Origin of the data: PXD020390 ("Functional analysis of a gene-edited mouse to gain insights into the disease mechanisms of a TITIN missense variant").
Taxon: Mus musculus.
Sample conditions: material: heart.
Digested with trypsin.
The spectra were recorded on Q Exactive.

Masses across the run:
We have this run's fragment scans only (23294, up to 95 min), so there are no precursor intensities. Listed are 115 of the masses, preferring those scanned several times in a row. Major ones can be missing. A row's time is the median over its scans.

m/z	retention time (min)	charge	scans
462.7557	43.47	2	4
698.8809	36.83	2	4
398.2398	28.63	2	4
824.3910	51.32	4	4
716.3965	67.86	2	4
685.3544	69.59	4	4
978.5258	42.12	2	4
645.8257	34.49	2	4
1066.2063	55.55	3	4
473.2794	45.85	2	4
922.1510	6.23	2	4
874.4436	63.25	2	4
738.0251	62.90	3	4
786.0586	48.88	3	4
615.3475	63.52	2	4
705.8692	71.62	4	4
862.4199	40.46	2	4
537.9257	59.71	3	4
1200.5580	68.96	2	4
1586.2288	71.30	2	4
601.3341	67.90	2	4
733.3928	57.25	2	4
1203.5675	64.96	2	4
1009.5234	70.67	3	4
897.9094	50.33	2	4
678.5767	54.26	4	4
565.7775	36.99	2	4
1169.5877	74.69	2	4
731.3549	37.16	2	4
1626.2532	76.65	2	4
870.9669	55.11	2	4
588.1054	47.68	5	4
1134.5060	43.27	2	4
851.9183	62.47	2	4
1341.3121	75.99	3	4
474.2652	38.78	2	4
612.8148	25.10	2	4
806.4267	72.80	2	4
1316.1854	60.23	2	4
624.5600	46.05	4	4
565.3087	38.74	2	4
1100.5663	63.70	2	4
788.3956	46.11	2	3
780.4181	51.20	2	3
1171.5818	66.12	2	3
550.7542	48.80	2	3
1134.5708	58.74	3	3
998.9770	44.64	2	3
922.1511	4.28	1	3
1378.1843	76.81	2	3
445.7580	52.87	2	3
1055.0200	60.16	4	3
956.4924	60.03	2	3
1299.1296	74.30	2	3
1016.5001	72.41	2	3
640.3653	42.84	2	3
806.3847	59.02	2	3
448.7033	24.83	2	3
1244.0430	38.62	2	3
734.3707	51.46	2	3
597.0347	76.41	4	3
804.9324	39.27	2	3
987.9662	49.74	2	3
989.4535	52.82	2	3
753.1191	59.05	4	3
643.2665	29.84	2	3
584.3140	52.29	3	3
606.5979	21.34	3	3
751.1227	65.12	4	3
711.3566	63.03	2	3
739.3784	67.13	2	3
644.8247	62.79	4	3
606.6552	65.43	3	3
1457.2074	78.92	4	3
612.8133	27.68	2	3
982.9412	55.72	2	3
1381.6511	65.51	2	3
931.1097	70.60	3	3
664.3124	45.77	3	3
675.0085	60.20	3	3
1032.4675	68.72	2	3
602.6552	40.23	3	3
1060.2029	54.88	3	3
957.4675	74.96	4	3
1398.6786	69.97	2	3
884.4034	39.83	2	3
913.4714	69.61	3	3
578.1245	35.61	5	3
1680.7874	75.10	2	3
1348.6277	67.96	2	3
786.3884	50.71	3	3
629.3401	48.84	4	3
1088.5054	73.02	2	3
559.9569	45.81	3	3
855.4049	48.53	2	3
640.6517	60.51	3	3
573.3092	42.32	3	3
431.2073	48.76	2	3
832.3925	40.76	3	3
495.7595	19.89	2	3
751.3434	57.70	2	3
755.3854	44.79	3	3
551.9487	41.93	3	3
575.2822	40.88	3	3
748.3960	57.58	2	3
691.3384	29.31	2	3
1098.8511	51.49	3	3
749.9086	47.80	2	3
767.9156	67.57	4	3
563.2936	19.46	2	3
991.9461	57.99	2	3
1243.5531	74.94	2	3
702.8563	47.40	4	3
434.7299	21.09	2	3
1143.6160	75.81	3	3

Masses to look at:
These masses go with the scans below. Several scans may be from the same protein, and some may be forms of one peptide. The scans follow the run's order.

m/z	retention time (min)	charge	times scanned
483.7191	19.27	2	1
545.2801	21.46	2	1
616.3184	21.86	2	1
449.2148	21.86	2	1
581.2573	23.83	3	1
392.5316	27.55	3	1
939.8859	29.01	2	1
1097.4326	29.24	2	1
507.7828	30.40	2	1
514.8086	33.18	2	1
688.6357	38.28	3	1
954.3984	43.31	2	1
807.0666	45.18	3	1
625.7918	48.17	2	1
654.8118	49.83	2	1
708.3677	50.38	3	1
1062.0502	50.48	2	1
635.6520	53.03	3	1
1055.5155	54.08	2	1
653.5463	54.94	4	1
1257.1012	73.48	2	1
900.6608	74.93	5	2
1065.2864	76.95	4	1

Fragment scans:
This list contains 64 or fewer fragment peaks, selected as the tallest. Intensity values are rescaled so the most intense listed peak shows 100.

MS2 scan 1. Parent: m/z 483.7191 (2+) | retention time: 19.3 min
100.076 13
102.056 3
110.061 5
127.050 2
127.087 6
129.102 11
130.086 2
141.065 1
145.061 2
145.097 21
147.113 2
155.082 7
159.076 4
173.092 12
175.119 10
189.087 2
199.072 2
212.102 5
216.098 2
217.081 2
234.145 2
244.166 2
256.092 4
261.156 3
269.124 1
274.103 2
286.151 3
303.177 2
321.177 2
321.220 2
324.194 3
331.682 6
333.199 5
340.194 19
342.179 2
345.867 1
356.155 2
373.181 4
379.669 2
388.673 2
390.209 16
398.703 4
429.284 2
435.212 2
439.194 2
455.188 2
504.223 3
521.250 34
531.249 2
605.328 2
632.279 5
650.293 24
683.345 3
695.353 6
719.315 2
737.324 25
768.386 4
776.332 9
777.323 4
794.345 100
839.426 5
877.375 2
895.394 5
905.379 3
Matched peaks: 175.119 -> y1, 303.177 -> y2, 390.209 -> y3, 521.250 -> y4, 650.293 -> y5, 737.324 -> y6, 794.345 -> y7, 895.394 -> y8, 173.092 -> b2, 286.151 -> y2-NH3, 373.181 -> y3-NH3, 504.223 -> y4-NH3, 632.279 -> y5-H2O, 719.315 -> y6-H2O, 776.332 -> y7-H2O, 777.323 -> y7-NH3, 388.673 -> y7-H2O++, 877.375 -> y8-H2O, 439.194 -> y8-H2O++, 155.082 -> b2-H2O, 212.102 -> b3-H2O, 145.097 -> a2, 127.050 -> int. GS-H2O, 141.065 -> int. TG-H2O, 145.061 -> int. GS, 159.076 -> int. TG, 189.087 -> int. SE-CO, 199.072 -> int. SE-H2O, 216.098 -> int. SQ, 217.081 -> int. SE, 256.092 -> int. GSE-H2O, 274.103 -> int. GSE, 102.056 -> E immonium
Sequence: ATGSEMSQR (99%)
Likely co-fragmented peptide: KAYANVSSK, 2+, precursor 484.26. Ions: 147.113 -> y1, 234.145 -> y2, 321.177 -> y3, 605.328 -> y6, 768.386 -> y7, 839.426 -> y8

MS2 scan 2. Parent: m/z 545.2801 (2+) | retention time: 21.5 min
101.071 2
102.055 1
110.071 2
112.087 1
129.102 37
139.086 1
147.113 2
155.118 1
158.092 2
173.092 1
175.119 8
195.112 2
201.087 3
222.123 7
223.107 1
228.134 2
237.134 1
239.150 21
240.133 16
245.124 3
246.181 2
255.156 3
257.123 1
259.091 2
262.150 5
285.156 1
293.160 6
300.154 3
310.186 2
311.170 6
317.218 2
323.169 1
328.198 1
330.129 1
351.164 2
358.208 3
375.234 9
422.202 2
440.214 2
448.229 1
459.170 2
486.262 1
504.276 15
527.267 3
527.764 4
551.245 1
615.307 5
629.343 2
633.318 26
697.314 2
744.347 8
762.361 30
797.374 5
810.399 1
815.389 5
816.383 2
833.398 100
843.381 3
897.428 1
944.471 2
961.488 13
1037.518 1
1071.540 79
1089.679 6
Matched peaks: 175.119 -> y1, 262.150 -> y2, 375.234 -> y3, 504.276 -> y4, 633.318 -> y5, 762.361 -> y6, 833.398 -> y7, 961.488 -> y8, 328.198 -> b3, 158.092 -> y1-NH3, 245.124 -> y2-NH3, 358.208 -> y3-NH3, 486.262 -> y4-H2O, 615.307 -> y5-H2O, 744.347 -> y6-H2O, 815.389 -> y7-H2O, 944.471 -> y8-NH3, 239.150 -> b2-H2O, 240.133 -> b2-NH3, 310.186 -> b3-H2O, 311.170 -> b3-NH3, 440.214 -> b4-NH3, 697.314 -> b6-H2O, 810.399 -> b7-H2O, 897.428 -> b8-H2O, 101.071 -> a1, 173.092 -> int. AE-CO, 201.087 -> int. AE, 259.091 -> int. EE, 330.129 -> int. AEE, 459.170 -> int. AEEE, 102.055 -> E immonium, 112.087 -> R-NH3 immonium
Sequence: QKAEEELSR (99%)

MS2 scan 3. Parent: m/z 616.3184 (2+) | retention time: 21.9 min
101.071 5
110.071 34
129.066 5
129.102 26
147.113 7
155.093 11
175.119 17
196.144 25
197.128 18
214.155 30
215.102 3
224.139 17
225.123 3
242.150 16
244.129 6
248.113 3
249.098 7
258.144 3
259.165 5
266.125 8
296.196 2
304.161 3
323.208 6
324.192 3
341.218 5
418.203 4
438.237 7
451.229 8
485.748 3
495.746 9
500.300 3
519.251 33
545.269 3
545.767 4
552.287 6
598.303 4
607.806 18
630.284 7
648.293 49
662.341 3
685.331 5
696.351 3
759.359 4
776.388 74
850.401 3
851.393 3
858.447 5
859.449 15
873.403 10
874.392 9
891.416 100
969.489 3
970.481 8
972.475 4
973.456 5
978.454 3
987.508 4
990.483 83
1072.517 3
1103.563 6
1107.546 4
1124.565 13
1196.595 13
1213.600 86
Matched peaks: 175.119 -> y1, 304.161 -> y2, 418.203 -> y3, 519.251 -> y4, 648.293 -> y5, 776.388 -> y6, 891.416 -> y7, 990.483 -> y8, 495.746 -> y8++, 1103.563 -> y9, 552.287 -> y9++, 242.150 -> b2, 341.218 -> b3, 630.284 -> y5-H2O, 759.359 -> y6-NH3, 873.403 -> y7-H2O, 874.392 -> y7-NH3, 972.475 -> y8-H2O, 973.456 -> y8-NH3, 224.139 -> b2-H2O, 225.123 -> b2-NH3, 323.208 -> b3-H2O, 324.192 -> b3-NH3, 438.237 -> b4-H2O, 696.351 -> b6-NH3, 101.071 -> a1, 214.155 -> a2, 607.806 -> prec-NH3++, 215.102 -> int. VD, 244.129 -> int. DK, 258.144 -> int. KE
Sequence: QLVDKETNER (99%)

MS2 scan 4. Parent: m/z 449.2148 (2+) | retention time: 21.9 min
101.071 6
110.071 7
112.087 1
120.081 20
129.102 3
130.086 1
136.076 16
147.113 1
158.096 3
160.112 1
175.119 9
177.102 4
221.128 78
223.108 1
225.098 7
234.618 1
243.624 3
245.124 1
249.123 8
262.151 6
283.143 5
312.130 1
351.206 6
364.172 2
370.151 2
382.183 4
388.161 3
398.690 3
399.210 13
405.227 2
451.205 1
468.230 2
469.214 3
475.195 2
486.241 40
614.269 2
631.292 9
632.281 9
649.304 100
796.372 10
Matched peaks: 175.119 -> y1, 262.151 -> y2, 399.210 -> y3, 486.241 -> y4, 243.624 -> y4++, 649.304 -> y5, 796.372 -> y6, 398.690 -> y6++, 249.123 -> b2, 245.124 -> y2-NH3, 382.183 -> y3-NH3, 468.230 -> y4-H2O, 469.214 -> y4-NH3, 234.618 -> y4-H2O++, 631.292 -> y5-H2O, 632.281 -> y5-NH3, 221.128 -> a2, 225.098 -> int. SH, 312.130 -> int. SHS, 370.151 -> int. YSH-H2O, 388.161 -> int. YSH, 475.195 -> int. YSHS, 110.071 -> H immonium, 112.087 -> R-NH3 immonium, 120.081 -> F immonium, 136.076 -> Y immonium
Sequence: TFYSHSR (99%)

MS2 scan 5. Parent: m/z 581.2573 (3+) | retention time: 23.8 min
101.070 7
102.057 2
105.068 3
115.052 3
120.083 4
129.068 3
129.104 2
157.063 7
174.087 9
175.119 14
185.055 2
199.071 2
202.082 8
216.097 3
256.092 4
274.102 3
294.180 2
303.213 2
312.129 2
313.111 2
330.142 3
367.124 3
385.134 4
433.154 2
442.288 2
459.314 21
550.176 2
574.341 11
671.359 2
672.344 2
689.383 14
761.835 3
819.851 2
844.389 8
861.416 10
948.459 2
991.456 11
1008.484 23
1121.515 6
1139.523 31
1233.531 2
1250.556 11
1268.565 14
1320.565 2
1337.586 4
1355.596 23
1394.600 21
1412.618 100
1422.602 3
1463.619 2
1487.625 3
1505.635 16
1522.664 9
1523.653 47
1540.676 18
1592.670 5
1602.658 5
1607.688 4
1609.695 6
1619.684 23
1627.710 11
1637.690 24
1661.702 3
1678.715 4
Matched peaks: 175.119 -> y1, 459.314 -> y3, 574.341 -> y4, 861.416 -> y7, 1008.484 -> y8, 1139.523 -> y9, 1268.565 -> y10, 1355.596 -> y11, 1412.618 -> y12, 1540.676 -> y13, 1627.710 -> y14, 202.082 -> b2, 330.142 -> b3, 442.288 -> y3-NH3, 671.359 -> y5-H2O, 672.344 -> y5-NH3, 844.389 -> y7-NH3, 991.456 -> y8-NH3, 1121.515 -> y9-H2O, 1250.556 -> y10-H2O, 1337.586 -> y11-H2O, 1394.600 -> y12-H2O, 1522.664 -> y13-H2O, 1523.653 -> y13-NH3, 761.835 -> y13-H2O++, 1609.695 -> y14-H2O, 185.055 -> b2-NH3, 312.129 -> b3-H2O, 313.111 -> b3-NH3, 174.087 -> a2, 216.097 -> int. SQ, 256.092 -> int. GSE-H2O, 274.102 -> int. GSE, 101.070 -> Q immonium, 120.083 -> F immonium
Sequence: NSQGSEMFGDDDKRR (99%)

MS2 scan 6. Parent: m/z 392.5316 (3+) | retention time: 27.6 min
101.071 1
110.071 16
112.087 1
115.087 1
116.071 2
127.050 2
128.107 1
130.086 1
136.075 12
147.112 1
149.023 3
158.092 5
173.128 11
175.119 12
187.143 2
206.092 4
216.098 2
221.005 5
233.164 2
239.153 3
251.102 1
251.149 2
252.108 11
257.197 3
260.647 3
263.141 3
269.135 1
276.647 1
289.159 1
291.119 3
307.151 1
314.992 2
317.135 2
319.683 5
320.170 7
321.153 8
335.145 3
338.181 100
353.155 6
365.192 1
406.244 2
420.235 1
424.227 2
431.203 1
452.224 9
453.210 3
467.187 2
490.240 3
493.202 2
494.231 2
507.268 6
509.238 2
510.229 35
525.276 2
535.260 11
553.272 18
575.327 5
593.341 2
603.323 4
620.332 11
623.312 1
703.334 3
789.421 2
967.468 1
Matched peaks: 175.119 -> y1, 453.210 -> y3, 510.229 -> y4, 623.312 -> y5, 338.181 -> b3, 452.224 -> b4, 553.272 -> b5, 158.092 -> y1-NH3, 321.153 -> y2-NH3, 493.202 -> y4-NH3, 320.170 -> b3-H2O, 535.260 -> b5-H2O, 173.128 -> a2, 424.227 -> a4, 525.276 -> a5, 216.098 -> int. NT, 251.149 -> int. IH, 252.108 -> int. HN, 335.145 -> int. HNT-H2O, 353.155 -> int. HNT, 365.192 -> int. IHN, 110.071 -> H immonium, 112.087 -> R-NH3 immonium, 136.075 -> Y immonium
Sequence: SIHNTIGDYR (99%)

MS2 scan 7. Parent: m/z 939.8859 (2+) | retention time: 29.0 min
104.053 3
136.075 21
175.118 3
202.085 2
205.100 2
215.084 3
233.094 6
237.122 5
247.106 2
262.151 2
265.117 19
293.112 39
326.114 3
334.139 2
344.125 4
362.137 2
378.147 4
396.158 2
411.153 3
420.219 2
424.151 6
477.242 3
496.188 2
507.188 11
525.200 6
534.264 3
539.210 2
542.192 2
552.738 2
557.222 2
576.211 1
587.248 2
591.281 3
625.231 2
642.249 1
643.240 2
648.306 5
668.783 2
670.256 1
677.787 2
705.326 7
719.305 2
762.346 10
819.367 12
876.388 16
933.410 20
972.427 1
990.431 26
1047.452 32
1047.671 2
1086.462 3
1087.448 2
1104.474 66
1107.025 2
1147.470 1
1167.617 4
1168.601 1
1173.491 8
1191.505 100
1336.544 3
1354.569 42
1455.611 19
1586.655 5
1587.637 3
Matched peaks: 175.118 -> y1, 262.151 -> y2, 420.219 -> y4, 477.242 -> y5, 534.264 -> y6, 591.281 -> y7, 648.306 -> y8, 705.326 -> y9, 762.346 -> y10, 819.367 -> y11, 876.388 -> y12, 933.410 -> y13, 990.431 -> y14, 1047.452 -> y15, 1104.474 -> y16, 552.738 -> y16++, 1191.505 -> y17, 1354.569 -> y18, 677.787 -> y18++, 1455.611 -> y19, 1586.655 -> y20, 293.112 -> b2, 424.151 -> b3, 525.200 -> b4, 972.427 -> y14-H2O, 1086.462 -> y16-H2O, 1087.448 -> y16-NH3, 1173.491 -> y17-H2O, 587.248 -> y17-H2O++, 668.783 -> y18-H2O++, 719.305 -> y19-H2O++, 507.188 -> b4-H2O, 670.256 -> b5-H2O, 265.117 -> a2, 396.158 -> a3, 205.100 -> int. MT-CO, 215.084 -> int. MT-H2O, 233.094 -> int. MT, 344.125 -> int. EMT-H2O, 362.137 -> int. EMT, 104.053 -> M immonium, 136.075 -> Y immonium
Sequence: YEMTYSGGGGGGGGGGGGGTSR (99%)

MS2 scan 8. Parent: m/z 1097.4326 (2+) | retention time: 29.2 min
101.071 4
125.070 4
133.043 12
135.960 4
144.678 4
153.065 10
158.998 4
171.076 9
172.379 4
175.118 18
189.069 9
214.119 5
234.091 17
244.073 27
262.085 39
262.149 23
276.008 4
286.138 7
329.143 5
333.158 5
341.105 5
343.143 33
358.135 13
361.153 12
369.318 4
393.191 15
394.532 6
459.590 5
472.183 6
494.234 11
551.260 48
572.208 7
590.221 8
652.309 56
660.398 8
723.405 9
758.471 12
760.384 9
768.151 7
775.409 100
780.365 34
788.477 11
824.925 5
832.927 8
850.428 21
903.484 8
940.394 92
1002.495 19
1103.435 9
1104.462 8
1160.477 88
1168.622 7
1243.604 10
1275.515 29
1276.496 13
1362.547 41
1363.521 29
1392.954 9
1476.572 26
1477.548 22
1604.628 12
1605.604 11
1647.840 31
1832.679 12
Matched peaks: 175.118 -> y1, 262.149 -> y2, 393.191 -> y3, 494.234 -> y4, 551.260 -> y5, 652.309 -> y6, 780.365 -> y7, 940.394 -> y8, 1160.477 -> y10, 1275.515 -> y11, 1362.547 -> y12, 1476.572 -> y13, 1604.628 -> y14, 262.085 -> b2, 361.153 -> b3, 590.221 -> b5, 244.073 -> b2-H2O, 343.143 -> b3-H2O, 572.208 -> b5-H2O, 133.043 -> a1, 234.091 -> a2, 333.158 -> a3, 214.119 -> int. VN, 329.143 -> int. VND, 358.135 -> int. NDQ, 101.071 -> Q immonium
Sequence: C(cam)TVNDQNSDGYC(cam)QTGTMSR (99%)

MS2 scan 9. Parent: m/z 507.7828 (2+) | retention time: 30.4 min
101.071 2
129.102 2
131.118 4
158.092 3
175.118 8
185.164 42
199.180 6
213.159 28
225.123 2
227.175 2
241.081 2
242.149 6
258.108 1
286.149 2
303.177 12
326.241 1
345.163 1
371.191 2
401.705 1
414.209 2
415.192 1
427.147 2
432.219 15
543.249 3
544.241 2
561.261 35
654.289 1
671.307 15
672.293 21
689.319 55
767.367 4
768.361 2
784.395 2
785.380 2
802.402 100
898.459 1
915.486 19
Matched peaks: 175.118 -> y1, 303.177 -> y3, 432.219 -> y4, 561.261 -> y5, 689.319 -> y6, 345.163 -> y6++, 802.402 -> y7, 401.705 -> y7++, 915.486 -> y8, 213.159 -> b2, 326.241 -> b3, 158.092 -> y1-NH3, 286.149 -> y3-NH3, 414.209 -> y4-H2O, 415.192 -> y4-NH3, 543.249 -> y5-H2O, 671.307 -> y6-H2O, 672.293 -> y6-NH3, 784.395 -> y7-H2O, 785.380 -> y7-NH3, 898.459 -> y8-NH3, 185.164 -> a2, 199.180 -> int. LL-CO, 227.175 -> int. LL, 242.149 -> int. LQ, 258.108 -> int. QE, 371.191 -> int. LQE, 101.071 -> Q immonium
Sequence: VLLQEEGAR (99%)

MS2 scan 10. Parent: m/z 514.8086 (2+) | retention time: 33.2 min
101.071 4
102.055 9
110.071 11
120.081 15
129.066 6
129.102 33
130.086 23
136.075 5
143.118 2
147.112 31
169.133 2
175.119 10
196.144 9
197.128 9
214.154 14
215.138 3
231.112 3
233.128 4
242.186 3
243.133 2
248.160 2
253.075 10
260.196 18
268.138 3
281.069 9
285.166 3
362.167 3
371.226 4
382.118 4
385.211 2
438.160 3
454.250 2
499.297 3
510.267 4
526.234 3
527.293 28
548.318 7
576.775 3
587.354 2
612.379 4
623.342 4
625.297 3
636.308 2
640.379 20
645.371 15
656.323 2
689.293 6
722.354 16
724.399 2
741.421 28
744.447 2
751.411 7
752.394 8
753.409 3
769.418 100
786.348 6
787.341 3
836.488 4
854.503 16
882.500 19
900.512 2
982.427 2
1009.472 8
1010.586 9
Matched peaks: 147.112 -> y1, 260.196 -> y2, 744.447 -> y6, 285.166 -> b2, 527.293 -> b4, 640.379 -> b5, 769.418 -> b6, 385.211 -> b6++, 882.500 -> b7, 129.102 -> y1-H2O, 130.086 -> y1-NH3, 242.186 -> y2-H2O, 371.226 -> y3-H2O, 268.138 -> b2-NH3, 510.267 -> b4-NH3, 751.411 -> b6-H2O, 752.394 -> b6-NH3, 101.071 -> a1, 499.297 -> a4, 612.379 -> a5, 741.421 -> a6, 854.503 -> a7, 215.138 -> int. LE-CO, 243.133 -> int. LE, 102.055 -> E immonium
Sequence: QRLEIELK (99%)

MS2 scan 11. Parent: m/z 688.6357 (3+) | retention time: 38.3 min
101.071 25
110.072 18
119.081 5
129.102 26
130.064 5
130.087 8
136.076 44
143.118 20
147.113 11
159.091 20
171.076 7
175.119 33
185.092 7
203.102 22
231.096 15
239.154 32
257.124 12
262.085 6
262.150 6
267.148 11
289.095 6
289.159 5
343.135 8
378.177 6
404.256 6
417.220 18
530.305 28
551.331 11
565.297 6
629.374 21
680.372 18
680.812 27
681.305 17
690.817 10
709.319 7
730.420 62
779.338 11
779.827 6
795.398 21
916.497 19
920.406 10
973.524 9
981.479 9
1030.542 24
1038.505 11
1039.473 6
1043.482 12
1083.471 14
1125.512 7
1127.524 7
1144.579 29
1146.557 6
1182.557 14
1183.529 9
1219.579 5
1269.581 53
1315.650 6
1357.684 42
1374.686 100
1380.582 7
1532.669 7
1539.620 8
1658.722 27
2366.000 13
Matched peaks: 175.119 -> y1, 404.256 -> y3, 551.331 -> y4, 680.372 -> y5, 795.398 -> y6, 981.479 -> y7, 1038.505 -> y8, 1125.512 -> y9, 1182.557 -> y10, 1269.581 -> y11, 779.338 -> y13++, 1658.722 -> y14, 690.817 -> y12-NH3++, 101.071 -> a2, 136.076 -> Y immonium, 159.091 -> W immonium
Sequence: GAGGYTC(cam)QSGSGWDEFTKR (99%)
Likely co-fragmented peptide: TENGGWTVIQNR, 2+, precursor 687.84. Ions: 231.096 -> b2, 289.159 -> y2, 417.220 -> y3, 530.305 -> y4, 629.374 -> y5, 730.420 -> y6, 916.497 -> y7, 973.524 -> y8, 1030.542 -> y9, 1144.579 -> y10

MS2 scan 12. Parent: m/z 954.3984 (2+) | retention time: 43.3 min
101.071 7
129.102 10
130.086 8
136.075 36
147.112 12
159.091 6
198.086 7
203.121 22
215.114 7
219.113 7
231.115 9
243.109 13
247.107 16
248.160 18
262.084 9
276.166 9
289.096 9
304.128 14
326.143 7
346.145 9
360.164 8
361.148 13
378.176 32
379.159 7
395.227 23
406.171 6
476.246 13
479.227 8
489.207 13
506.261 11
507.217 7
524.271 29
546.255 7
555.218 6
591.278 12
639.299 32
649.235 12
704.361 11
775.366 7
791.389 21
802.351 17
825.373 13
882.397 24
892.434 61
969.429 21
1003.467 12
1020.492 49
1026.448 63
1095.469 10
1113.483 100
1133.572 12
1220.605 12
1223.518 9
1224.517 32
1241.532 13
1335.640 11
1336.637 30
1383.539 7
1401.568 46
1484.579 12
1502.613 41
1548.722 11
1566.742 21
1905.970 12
Against scan 11, this peptide measures about 156.10 Da lighter. Shifted by that mass: that scan's y3 to 248.160 (y2 here), y4 to 395.227 (y3 here), y5 to 524.271 (y4 here), y6 to 639.299 (y5 here), y7 to 825.373 (y6 here).
Matched peaks: 147.112 -> y1, 248.160 -> y2, 395.227 -> y3, 524.271 -> y4, 639.299 -> y5, 825.373 -> y6, 882.397 -> y7, 969.429 -> y8, 1026.448 -> y9, 1113.483 -> y10, 1241.532 -> y11, 1401.568 -> y12, 1502.613 -> y13, 243.109 -> b4, 406.171 -> b5, 507.217 -> b6, 129.102 -> y1-H2O, 130.086 -> y1-NH3, 506.261 -> y4-H2O, 1095.469 -> y10-H2O, 1223.518 -> y11-H2O, 1224.517 -> y11-NH3, 489.207 -> b6-H2O, 649.235 -> b7-H2O, 101.071 -> a2, 215.114 -> a4, 378.176 -> a5, 479.227 -> a6, 262.084 -> int. TC(cam), 289.096 -> int. C(cam)Q, 379.159 -> int. GGYT, 136.075 -> Y immonium, 159.091 -> W immonium
Sequence: GAGGYTC(cam)QSGSGWDEFTK (99%)

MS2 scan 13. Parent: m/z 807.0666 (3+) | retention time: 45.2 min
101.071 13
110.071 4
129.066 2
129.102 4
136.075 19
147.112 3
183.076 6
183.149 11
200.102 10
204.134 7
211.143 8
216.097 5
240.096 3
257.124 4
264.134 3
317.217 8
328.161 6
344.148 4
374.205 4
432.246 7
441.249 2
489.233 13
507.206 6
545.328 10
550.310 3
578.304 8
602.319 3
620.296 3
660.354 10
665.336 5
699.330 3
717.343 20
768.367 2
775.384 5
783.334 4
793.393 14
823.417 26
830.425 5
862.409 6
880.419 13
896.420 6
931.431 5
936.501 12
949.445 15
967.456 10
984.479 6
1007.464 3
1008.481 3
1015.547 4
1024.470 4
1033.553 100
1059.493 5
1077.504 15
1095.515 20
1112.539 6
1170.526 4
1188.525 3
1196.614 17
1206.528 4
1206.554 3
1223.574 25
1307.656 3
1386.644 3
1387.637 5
Matched peaks: 147.112 -> y1, 204.134 -> y2, 317.217 -> y3, 432.246 -> y4, 545.328 -> y5, 660.354 -> y6, 823.417 -> y7, 936.501 -> y8, 1033.553 -> y9, 1196.614 -> y10, 200.102 -> b2, 328.161 -> b3, 441.249 -> b4, 578.304 -> b5, 665.336 -> b6, 793.393 -> b7, 880.419 -> b8, 967.456 -> b9, 1095.515 -> b10, 1223.574 -> b11, 1386.644 -> b12, 129.102 -> y1-H2O, 1015.547 -> y9-H2O, 1307.656 -> y11-NH3, 183.076 -> b2-NH3, 775.384 -> b7-H2O, 862.409 -> b8-H2O, 949.445 -> b9-H2O, 1077.504 -> b10-H2O, 1206.554 -> b11-NH3, 550.310 -> a5, 183.149 -> int. PL-CO, 211.143 -> int. PL, 216.097 -> int. SQ, 257.124 -> int. QQ, 374.205 -> int. YPL, 489.233 -> int. PLYD, 507.206 -> int. YDLD, 602.319 -> int. PLYDL, 717.343 -> int. PLYDLD, 101.071 -> Q immonium, 110.071 -> H immonium, 136.075 -> Y immonium, 1387.637 -> b12 iso1
Sequence: AQQIHSQSSQQYPLYDLDLGK (99%)

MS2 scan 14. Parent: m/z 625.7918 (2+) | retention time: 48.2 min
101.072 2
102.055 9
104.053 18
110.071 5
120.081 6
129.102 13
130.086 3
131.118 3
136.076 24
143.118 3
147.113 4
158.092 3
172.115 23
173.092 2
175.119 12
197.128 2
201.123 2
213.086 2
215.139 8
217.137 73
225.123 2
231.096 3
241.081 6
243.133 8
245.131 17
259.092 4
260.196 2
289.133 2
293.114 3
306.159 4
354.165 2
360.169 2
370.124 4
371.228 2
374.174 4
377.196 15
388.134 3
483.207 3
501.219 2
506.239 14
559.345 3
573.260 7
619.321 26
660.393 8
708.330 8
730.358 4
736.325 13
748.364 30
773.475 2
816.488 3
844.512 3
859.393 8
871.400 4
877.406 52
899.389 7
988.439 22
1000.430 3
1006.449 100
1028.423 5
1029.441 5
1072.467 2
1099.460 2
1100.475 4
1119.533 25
Matched peaks: 175.119 -> y1, 306.159 -> y2, 377.196 -> y3, 506.239 -> y4, 619.321 -> y5, 748.364 -> y6, 877.406 -> y7, 1006.449 -> y8, 1119.533 -> y9, 245.131 -> b2, 374.174 -> b3, 158.092 -> y1-NH3, 289.133 -> y2-NH3, 360.169 -> y3-NH3, 730.358 -> y6-H2O, 859.393 -> y7-H2O, 988.439 -> y8-H2O, 217.137 -> a2, 215.139 -> int. LE-CO, 225.123 -> int. LE-H2O, 231.096 -> int. EE-CO, 241.081 -> int. EE-H2O, 243.133 -> int. LE, 259.092 -> int. EE, 370.124 -> int. EEE-H2O, 388.134 -> int. EEE, 501.219 -> int. LEEE, 102.055 -> E immonium, 104.053 -> M immonium
Sequence: MLEEELEAMR (99%)
Likely co-fragmented peptide: RTEEGYYEAITAVELK, 3+, precursor 624.65. Ions: 147.113 -> y1, 260.196 -> y2, 559.345 -> y5, 573.260 -> b5, 660.393 -> y6, 736.325 -> b6, 773.475 -> y7, 844.512 -> y8, 899.389 -> b7, 1099.460 -> b9

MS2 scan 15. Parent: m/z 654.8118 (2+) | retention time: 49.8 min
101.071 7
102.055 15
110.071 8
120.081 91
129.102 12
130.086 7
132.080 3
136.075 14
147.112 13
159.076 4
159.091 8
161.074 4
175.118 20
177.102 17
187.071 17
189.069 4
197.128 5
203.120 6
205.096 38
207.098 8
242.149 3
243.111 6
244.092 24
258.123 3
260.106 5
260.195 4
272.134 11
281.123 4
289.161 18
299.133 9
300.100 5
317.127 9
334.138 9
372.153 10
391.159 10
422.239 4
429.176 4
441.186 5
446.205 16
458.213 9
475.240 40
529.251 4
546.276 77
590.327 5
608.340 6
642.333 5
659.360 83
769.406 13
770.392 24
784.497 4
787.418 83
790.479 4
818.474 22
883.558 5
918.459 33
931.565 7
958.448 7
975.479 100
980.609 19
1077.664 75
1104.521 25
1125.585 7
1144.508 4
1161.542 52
Matched peaks: 175.118 -> y1, 289.161 -> y2, 475.240 -> y3, 546.276 -> y4, 659.360 -> y5, 787.418 -> y6, 918.459 -> y7, 975.479 -> y8, 1104.521 -> y9, 1161.542 -> y10, 205.096 -> b2, 334.138 -> b3, 391.159 -> b4, 272.134 -> y2-NH3, 458.213 -> y3-NH3, 529.251 -> y4-NH3, 642.333 -> y5-NH3, 770.392 -> y6-NH3, 958.448 -> y8-NH3, 1144.508 -> y10-NH3, 177.102 -> a2, 159.076 -> int. GE-CO, 161.074 -> int. GM-CO, 187.071 -> int. GE, 189.069 -> int. GM, 242.149 -> int. QL, 244.092 -> int. GEG, 258.123 -> int. AW, 260.106 -> int. MQ, 317.127 -> int. GMQ, 101.071 -> Q immonium, 102.055 -> E immonium, 120.081 -> F immonium, 159.091 -> W immonium
Sequence: FGEGMQLAWNR (99%)

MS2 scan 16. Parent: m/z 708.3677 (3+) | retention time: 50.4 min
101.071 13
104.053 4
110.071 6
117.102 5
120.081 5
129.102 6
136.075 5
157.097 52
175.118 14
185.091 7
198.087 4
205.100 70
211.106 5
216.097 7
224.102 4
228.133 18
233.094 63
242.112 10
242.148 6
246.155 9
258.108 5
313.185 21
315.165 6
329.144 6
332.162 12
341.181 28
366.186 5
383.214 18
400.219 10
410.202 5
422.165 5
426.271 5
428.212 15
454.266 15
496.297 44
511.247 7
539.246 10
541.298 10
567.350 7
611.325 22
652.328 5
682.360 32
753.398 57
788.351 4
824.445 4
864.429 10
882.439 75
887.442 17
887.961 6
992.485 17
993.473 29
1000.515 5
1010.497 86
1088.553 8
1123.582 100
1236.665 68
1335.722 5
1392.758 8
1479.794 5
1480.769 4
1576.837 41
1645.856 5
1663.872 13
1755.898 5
Matched peaks: 175.118 -> y1, 246.155 -> y2, 383.214 -> y3, 496.297 -> y4, 611.325 -> y5, 682.360 -> y6, 753.398 -> y7, 882.439 -> y8, 1010.497 -> y9, 1123.582 -> y10, 1236.665 -> y11, 1335.722 -> y12, 1392.758 -> y13, 1479.794 -> y14, 1576.837 -> y15, 1663.872 -> y16, 233.094 -> b2, 332.162 -> b3, 788.351 -> b8, 1000.515 -> b10, 366.186 -> y3-NH3, 864.429 -> y8-H2O, 992.485 -> y9-H2O, 993.473 -> y9-NH3, 1645.856 -> y16-H2O, 887.961 -> y17-NH3++, 205.100 -> a2, 129.102 -> int. GV-CO, 157.097 -> int. GV, 185.091 -> int. SP, 198.087 -> int. QS-H2O, 216.097 -> int. QS, 224.102 -> int. PSG-H2O, 228.133 -> int. VQ, 242.112 -> int. PSG, 242.148 -> int. LQ, 258.108 -> int. QE, 315.165 -> int. VQS, 329.144 -> int. QEA, 341.181 -> int. PSGV, 454.266 -> int. PSGVI, 567.350 -> int. PSGVIL, 101.071 -> Q immonium, 104.053 -> M immonium, 110.071 -> H immonium
Sequence: TMVQSPSGVILQEAADIHAR (99%)

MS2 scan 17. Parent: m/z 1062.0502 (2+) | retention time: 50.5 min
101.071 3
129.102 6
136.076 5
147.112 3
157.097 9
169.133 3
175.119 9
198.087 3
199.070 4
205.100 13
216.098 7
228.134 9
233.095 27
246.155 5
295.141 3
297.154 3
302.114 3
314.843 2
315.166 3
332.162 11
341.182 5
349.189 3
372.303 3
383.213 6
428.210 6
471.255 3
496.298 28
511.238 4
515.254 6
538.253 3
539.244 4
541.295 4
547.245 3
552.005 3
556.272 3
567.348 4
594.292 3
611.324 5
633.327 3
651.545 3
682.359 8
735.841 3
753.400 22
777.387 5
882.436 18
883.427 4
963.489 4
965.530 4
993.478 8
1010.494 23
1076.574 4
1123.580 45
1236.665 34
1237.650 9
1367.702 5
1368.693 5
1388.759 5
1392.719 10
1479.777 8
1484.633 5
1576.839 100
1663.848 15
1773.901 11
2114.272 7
The same neutral mass as scan 16, at another charge and at about the same time. Recurring here: scan 16's y6, y7, y8, y9, y10, y11, y14 and y15.
Matched peaks: 175.119 -> y1, 246.155 -> y2, 383.213 -> y3, 496.298 -> y4, 611.324 -> y5, 682.359 -> y6, 753.400 -> y7, 882.436 -> y8, 1010.494 -> y9, 1123.580 -> y10, 1236.665 -> y11, 1479.777 -> y14, 1576.839 -> y15, 233.095 -> b2, 332.162 -> b3, 547.245 -> b5, 594.292 -> y5-NH3, 993.478 -> y9-NH3, 1773.901 -> y17-H2O, 205.100 -> a2, 129.102 -> int. GV-CO, 157.097 -> int. GV, 198.087 -> int. QS-H2O, 216.098 -> int. QS, 228.134 -> int. VQ, 297.154 -> int. VQS-H2O, 315.166 -> int. VQS, 341.182 -> int. PSGV, 567.348 -> int. PSGVIL, 101.071 -> Q immonium
Sequence: TMVQSPSGVILQEAADIHAR (99%)

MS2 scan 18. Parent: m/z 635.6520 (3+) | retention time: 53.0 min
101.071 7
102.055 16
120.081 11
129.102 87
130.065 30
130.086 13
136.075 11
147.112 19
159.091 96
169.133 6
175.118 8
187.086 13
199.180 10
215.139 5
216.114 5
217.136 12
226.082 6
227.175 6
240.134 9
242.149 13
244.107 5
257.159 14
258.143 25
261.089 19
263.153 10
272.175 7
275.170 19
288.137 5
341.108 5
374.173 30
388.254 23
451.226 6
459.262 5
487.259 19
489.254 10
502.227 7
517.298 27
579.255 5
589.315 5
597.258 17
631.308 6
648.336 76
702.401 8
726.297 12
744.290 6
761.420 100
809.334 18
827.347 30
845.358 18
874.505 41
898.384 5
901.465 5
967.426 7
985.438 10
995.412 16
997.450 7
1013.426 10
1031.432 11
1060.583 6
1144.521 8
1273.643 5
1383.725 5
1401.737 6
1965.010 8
Matched peaks: 147.112 -> y1, 275.170 -> y2, 388.254 -> y3, 517.298 -> y4, 648.336 -> y5, 761.420 -> y6, 874.505 -> y7, 1060.583 -> y8, 244.107 -> b4++, 845.358 -> b7, 1031.432 -> b8, 1144.521 -> b9, 129.102 -> y1-H2O, 130.086 -> y1-NH3, 257.159 -> y2-H2O, 258.143 -> y2-NH3, 631.308 -> y5-NH3, 1273.643 -> y10-NH3, 226.082 -> b2-H2O, 341.108 -> b3-H2O, 597.258 -> b5-H2O, 726.297 -> b6-H2O, 827.347 -> b7-H2O, 1013.426 -> b8-H2O, 102.055 -> a1, 199.180 -> int. LL-CO, 227.175 -> int. LL, 242.149 -> int. LQ, 261.089 -> int. ME, 374.173 -> int. LME, 487.259 -> int. LLME, 101.071 -> Q immonium, 159.091 -> W immonium
Sequence: ENDKQETWLLMELQK (99%)

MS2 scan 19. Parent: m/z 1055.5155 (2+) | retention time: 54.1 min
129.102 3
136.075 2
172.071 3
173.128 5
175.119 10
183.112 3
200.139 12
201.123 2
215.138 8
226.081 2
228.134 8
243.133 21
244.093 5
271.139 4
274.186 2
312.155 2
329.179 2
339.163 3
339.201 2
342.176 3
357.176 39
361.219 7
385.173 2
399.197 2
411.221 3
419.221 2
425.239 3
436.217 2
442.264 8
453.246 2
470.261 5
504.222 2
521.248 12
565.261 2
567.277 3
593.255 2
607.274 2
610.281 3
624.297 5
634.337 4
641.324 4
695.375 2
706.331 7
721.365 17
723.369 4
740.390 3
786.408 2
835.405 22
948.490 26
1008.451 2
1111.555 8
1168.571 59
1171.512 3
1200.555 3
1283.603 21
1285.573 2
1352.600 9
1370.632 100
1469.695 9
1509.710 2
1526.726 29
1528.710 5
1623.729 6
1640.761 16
Matched peaks: 175.119 -> y1, 274.186 -> y2, 361.219 -> y3, 521.248 -> y4, 634.337 -> y5, 721.365 -> y6, 835.405 -> y7, 948.490 -> y8, 1111.555 -> y9, 1168.571 -> y10, 1283.603 -> y11, 1370.632 -> y12, 1469.695 -> y13, 1526.726 -> y14, 1640.761 -> y15, 243.133 -> b2, 357.176 -> b3, 470.261 -> b4, 641.324 -> b6, 740.390 -> b7, 504.222 -> y4-NH3, 1509.710 -> y14-NH3, 1623.729 -> y15-NH3, 339.163 -> b3-H2O, 567.277 -> b5-NH3, 624.297 -> b6-NH3, 723.369 -> b7-NH3, 215.138 -> a2, 329.179 -> a3, 442.264 -> a4, 172.071 -> int. NG, 173.128 -> int. SL-CO, 183.112 -> int. SL-H2O, 200.139 -> int. NI-CO, 201.123 -> int. SL, 226.081 -> int. EN-H2O, 228.134 -> int. NI, 244.093 -> int. EN, 271.139 -> int. NGV, 342.176 -> int. NIN, 399.197 -> int. NING, 136.075 -> Y immonium
Sequence: LENINGVSDGYLNSLC(cam)SVR (99%)

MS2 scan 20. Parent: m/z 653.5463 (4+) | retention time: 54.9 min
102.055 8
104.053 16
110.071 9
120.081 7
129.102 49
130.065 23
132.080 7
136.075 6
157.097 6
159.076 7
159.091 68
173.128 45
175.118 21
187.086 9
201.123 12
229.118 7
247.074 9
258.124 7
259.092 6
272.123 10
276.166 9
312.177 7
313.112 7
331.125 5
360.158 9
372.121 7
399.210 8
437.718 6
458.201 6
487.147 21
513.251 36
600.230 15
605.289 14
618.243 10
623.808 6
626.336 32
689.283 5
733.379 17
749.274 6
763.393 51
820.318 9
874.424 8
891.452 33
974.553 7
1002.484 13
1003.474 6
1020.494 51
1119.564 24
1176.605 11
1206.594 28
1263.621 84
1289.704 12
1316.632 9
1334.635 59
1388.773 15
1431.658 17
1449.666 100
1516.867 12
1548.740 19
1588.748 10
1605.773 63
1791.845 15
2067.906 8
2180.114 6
Matched peaks: 175.118 -> y1, 312.177 -> y2, 399.210 -> y3, 513.251 -> y4, 626.336 -> y5, 763.393 -> y6, 891.452 -> y7, 1020.494 -> y8, 1119.564 -> y9, 1206.594 -> y10, 1263.621 -> y11, 1449.666 -> y13, 1548.740 -> y14, 1605.773 -> y15, 1791.845 -> y16, 259.092 -> b2, 618.243 -> b5, 820.318 -> b7, 874.424 -> y7-NH3, 437.718 -> y7-NH3++, 1002.484 -> y8-H2O, 1003.474 -> y8-NH3, 1316.632 -> y12-H2O, 1431.658 -> y13-H2O, 1588.748 -> y15-NH3, 372.121 -> b3-H2O, 487.147 -> b4-H2O, 600.230 -> b5-H2O, 102.055 -> a1, 129.102 -> int. GV-CO, 157.097 -> int. GV, 201.123 -> int. DL-CO, 229.118 -> int. DL, 247.074 -> int. MD, 258.124 -> int. AW, 272.123 -> int. GVD, 331.125 -> int. DAGS, 360.158 -> int. MDL, 458.201 -> int. WGVD, 104.053 -> M immonium, 110.071 -> H immonium, 159.091 -> W immonium
Sequence: EEMDLMAWGVDAGSVEQHINSHR (99%)

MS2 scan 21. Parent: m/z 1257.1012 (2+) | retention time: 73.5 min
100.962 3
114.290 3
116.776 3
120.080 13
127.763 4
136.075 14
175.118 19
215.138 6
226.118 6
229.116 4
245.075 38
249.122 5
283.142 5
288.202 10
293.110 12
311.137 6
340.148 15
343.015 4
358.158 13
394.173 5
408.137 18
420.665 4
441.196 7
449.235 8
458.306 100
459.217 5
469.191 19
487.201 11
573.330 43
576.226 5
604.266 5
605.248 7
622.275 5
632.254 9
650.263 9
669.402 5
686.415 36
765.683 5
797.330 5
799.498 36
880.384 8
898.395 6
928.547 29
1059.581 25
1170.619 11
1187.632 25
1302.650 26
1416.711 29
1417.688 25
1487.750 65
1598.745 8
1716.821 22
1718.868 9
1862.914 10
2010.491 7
Matched peaks: 175.118 -> y1, 288.202 -> y2, 458.306 -> y4, 573.330 -> y5, 686.415 -> y6, 799.498 -> y7, 928.547 -> y8, 1059.581 -> y9, 1187.632 -> y10, 1416.711 -> y12, 1487.750 -> y13, 358.158 -> b3, 487.201 -> b4, 650.263 -> b5, 797.330 -> b6, 1170.619 -> y10-NH3, 340.148 -> b3-H2O, 469.191 -> b4-H2O, 632.254 -> b5-H2O, 215.138 -> a2, 229.116 -> int. LD, 245.075 -> int. DE, 249.122 -> int. FT, 283.142 -> int. YF-CO, 293.110 -> int. EY, 311.137 -> int. YF, 408.137 -> int. DEY, 120.080 -> F immonium, 136.075 -> Y immonium
Sequence: ELDEYFTQANDQMEIIDGLIR (99%)

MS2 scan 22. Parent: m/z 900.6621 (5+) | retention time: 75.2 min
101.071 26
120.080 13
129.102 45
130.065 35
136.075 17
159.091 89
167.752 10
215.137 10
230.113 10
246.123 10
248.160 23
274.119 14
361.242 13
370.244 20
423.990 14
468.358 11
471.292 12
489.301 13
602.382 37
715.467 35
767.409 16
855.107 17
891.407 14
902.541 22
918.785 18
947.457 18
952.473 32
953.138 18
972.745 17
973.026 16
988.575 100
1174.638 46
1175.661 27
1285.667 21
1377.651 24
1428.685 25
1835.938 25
Matched peaks: 248.160 -> y2, 361.242 -> y3, 489.301 -> y4, 602.382 -> y5, 715.467 -> y6, 988.575 -> y8, 1835.938 -> y31++, 370.244 -> b3, 767.409 -> b13++, 952.473 -> b17++, 1377.651 -> b24++, 918.785 -> b24+++, 129.102 -> y1-H2O, 471.292 -> y4-H2O, 215.137 -> int. TL, 230.113 -> int. QT, 246.123 -> int. WS-CO, 274.119 -> int. WS, 101.071 -> Q immonium, 136.075 -> Y immonium, 159.091 -> W immonium
Sequence: LKQESDQLVLNQHPASDKIEAYMDTLQTQWSWILQITK (90%)

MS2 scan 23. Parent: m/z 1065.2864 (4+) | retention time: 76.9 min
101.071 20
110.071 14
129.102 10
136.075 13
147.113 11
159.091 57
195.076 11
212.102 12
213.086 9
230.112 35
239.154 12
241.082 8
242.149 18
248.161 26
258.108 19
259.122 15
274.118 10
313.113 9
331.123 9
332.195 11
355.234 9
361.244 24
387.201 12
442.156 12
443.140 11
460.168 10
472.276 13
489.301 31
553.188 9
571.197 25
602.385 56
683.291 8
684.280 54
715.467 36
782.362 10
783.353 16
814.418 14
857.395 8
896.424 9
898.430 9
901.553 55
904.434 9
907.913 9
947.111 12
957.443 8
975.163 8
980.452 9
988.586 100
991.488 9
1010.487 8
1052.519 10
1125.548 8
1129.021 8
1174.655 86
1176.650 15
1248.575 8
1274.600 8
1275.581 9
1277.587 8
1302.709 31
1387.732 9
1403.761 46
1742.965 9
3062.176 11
Compared with scan 22, this peptide measures about 241.16 Da lighter. Recurring here: that scan's y2, y3, y4, y5, y6 and y8.
Matched peaks: 147.113 -> y1, 248.161 -> y2, 361.244 -> y3, 489.301 -> y4, 602.385 -> y5, 715.467 -> y6, 901.553 -> y7, 988.586 -> y8, 1174.655 -> y9, 1302.709 -> y10, 1403.761 -> y11, 258.108 -> b2, 460.168 -> b4, 1052.519 -> b19++, 129.102 -> y1-H2O, 472.276 -> y4-NH3, 241.082 -> b2-NH3, 442.156 -> b4-H2O, 443.140 -> b4-NH3, 571.197 -> b5-NH3, 683.291 -> b6-H2O, 684.280 -> b6-NH3, 782.362 -> b7-H2O, 783.353 -> b7-NH3, 896.424 -> b8-NH3, 1010.487 -> b9-NH3, 1274.600 -> b11-H2O, 1275.581 -> b11-NH3, 1125.548 -> b20-NH3++, 1248.575 -> b22-NH3++, 101.071 -> a1, 230.112 -> a2, 242.149 -> int. QL, 274.118 -> int. WS, 313.113 -> int. SDQ-H2O, 331.123 -> int. SDQ, 355.234 -> int. ILQ, 387.201 -> int. SWI, 110.071 -> H immonium, 136.075 -> Y immonium, 159.091 -> W immonium
Sequence: QESDQLVLNQHPASDKIEAYMDTLQTQWSWILQITK (90%)

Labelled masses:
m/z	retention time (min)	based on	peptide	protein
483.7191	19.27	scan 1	ATGSEMSQR	Dsp
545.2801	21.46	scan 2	QKAEEELSR	Dsp
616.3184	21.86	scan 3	QLVDKETNER	Dsp
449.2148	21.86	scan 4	TFYSHSR	Dsp
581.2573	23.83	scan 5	NSQGSEMFGDDDKRR	Dsp
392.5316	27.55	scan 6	SIHNTIGDYR	Dsp
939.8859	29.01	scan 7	YEMTYSGGGGGGGGGGGGGTSR	Dsp
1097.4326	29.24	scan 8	C(cam)TVNDQNSDGYC(cam)QTGTMSR	Dsp
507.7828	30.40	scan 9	VLLQEEGAR	Dsp
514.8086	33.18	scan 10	QRLEIELK	Dsp
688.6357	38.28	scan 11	GAGGYTC(cam)QSGSGWDEFTKR	Dsp
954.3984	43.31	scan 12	GAGGYTC(cam)QSGSGWDEFTK	Dsp
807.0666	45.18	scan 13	AQQIHSQSSQQYPLYDLDLGK	Dsp
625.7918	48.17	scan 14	MLEEELEAMR	Dsp
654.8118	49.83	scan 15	FGEGMQLAWNR	Dsp
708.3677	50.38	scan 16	TMVQSPSGVILQEAADIHAR	Dsp
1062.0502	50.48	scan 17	TMVQSPSGVILQEAADIHAR	Dsp
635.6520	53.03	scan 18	ENDKQETWLLMELQK	Dsp
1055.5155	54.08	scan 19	LENINGVSDGYLNSLC(cam)SVR	Dsp
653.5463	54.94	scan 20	EEMDLMAWGVDAGSVEQHINSHR	Dsp
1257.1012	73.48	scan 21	ELDEYFTQANDQMEIIDGLIR	Dsp
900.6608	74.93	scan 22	LKQESDQLVLNQHPASDKIEAYMDTLQTQWSWILQITK	Dsp
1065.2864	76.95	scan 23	QESDQLVLNQHPASDKIEAYMDTLQTQWSWILQITK	Dsp

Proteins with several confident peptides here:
- Scans 1, 2, 3, 4, 5, 6, 7, 8, 9, 10, 11, 12, 13, 14, 15, 16, 17, 18, 19, 20, 21, 22 and 23: 22 peptides of Desmoplakin (Dsp, E9Q557). These scans cover residues 28-56, 58-76, 107-138, 180-198, 212-244, 341-378, 605-619, 672-686, 765-783, 847-867, 995-1014, 1188-1196, 1301-1308, 1447-1455, 1500-1509, 1583-1591 and 1605-1614 of its 2883 residues.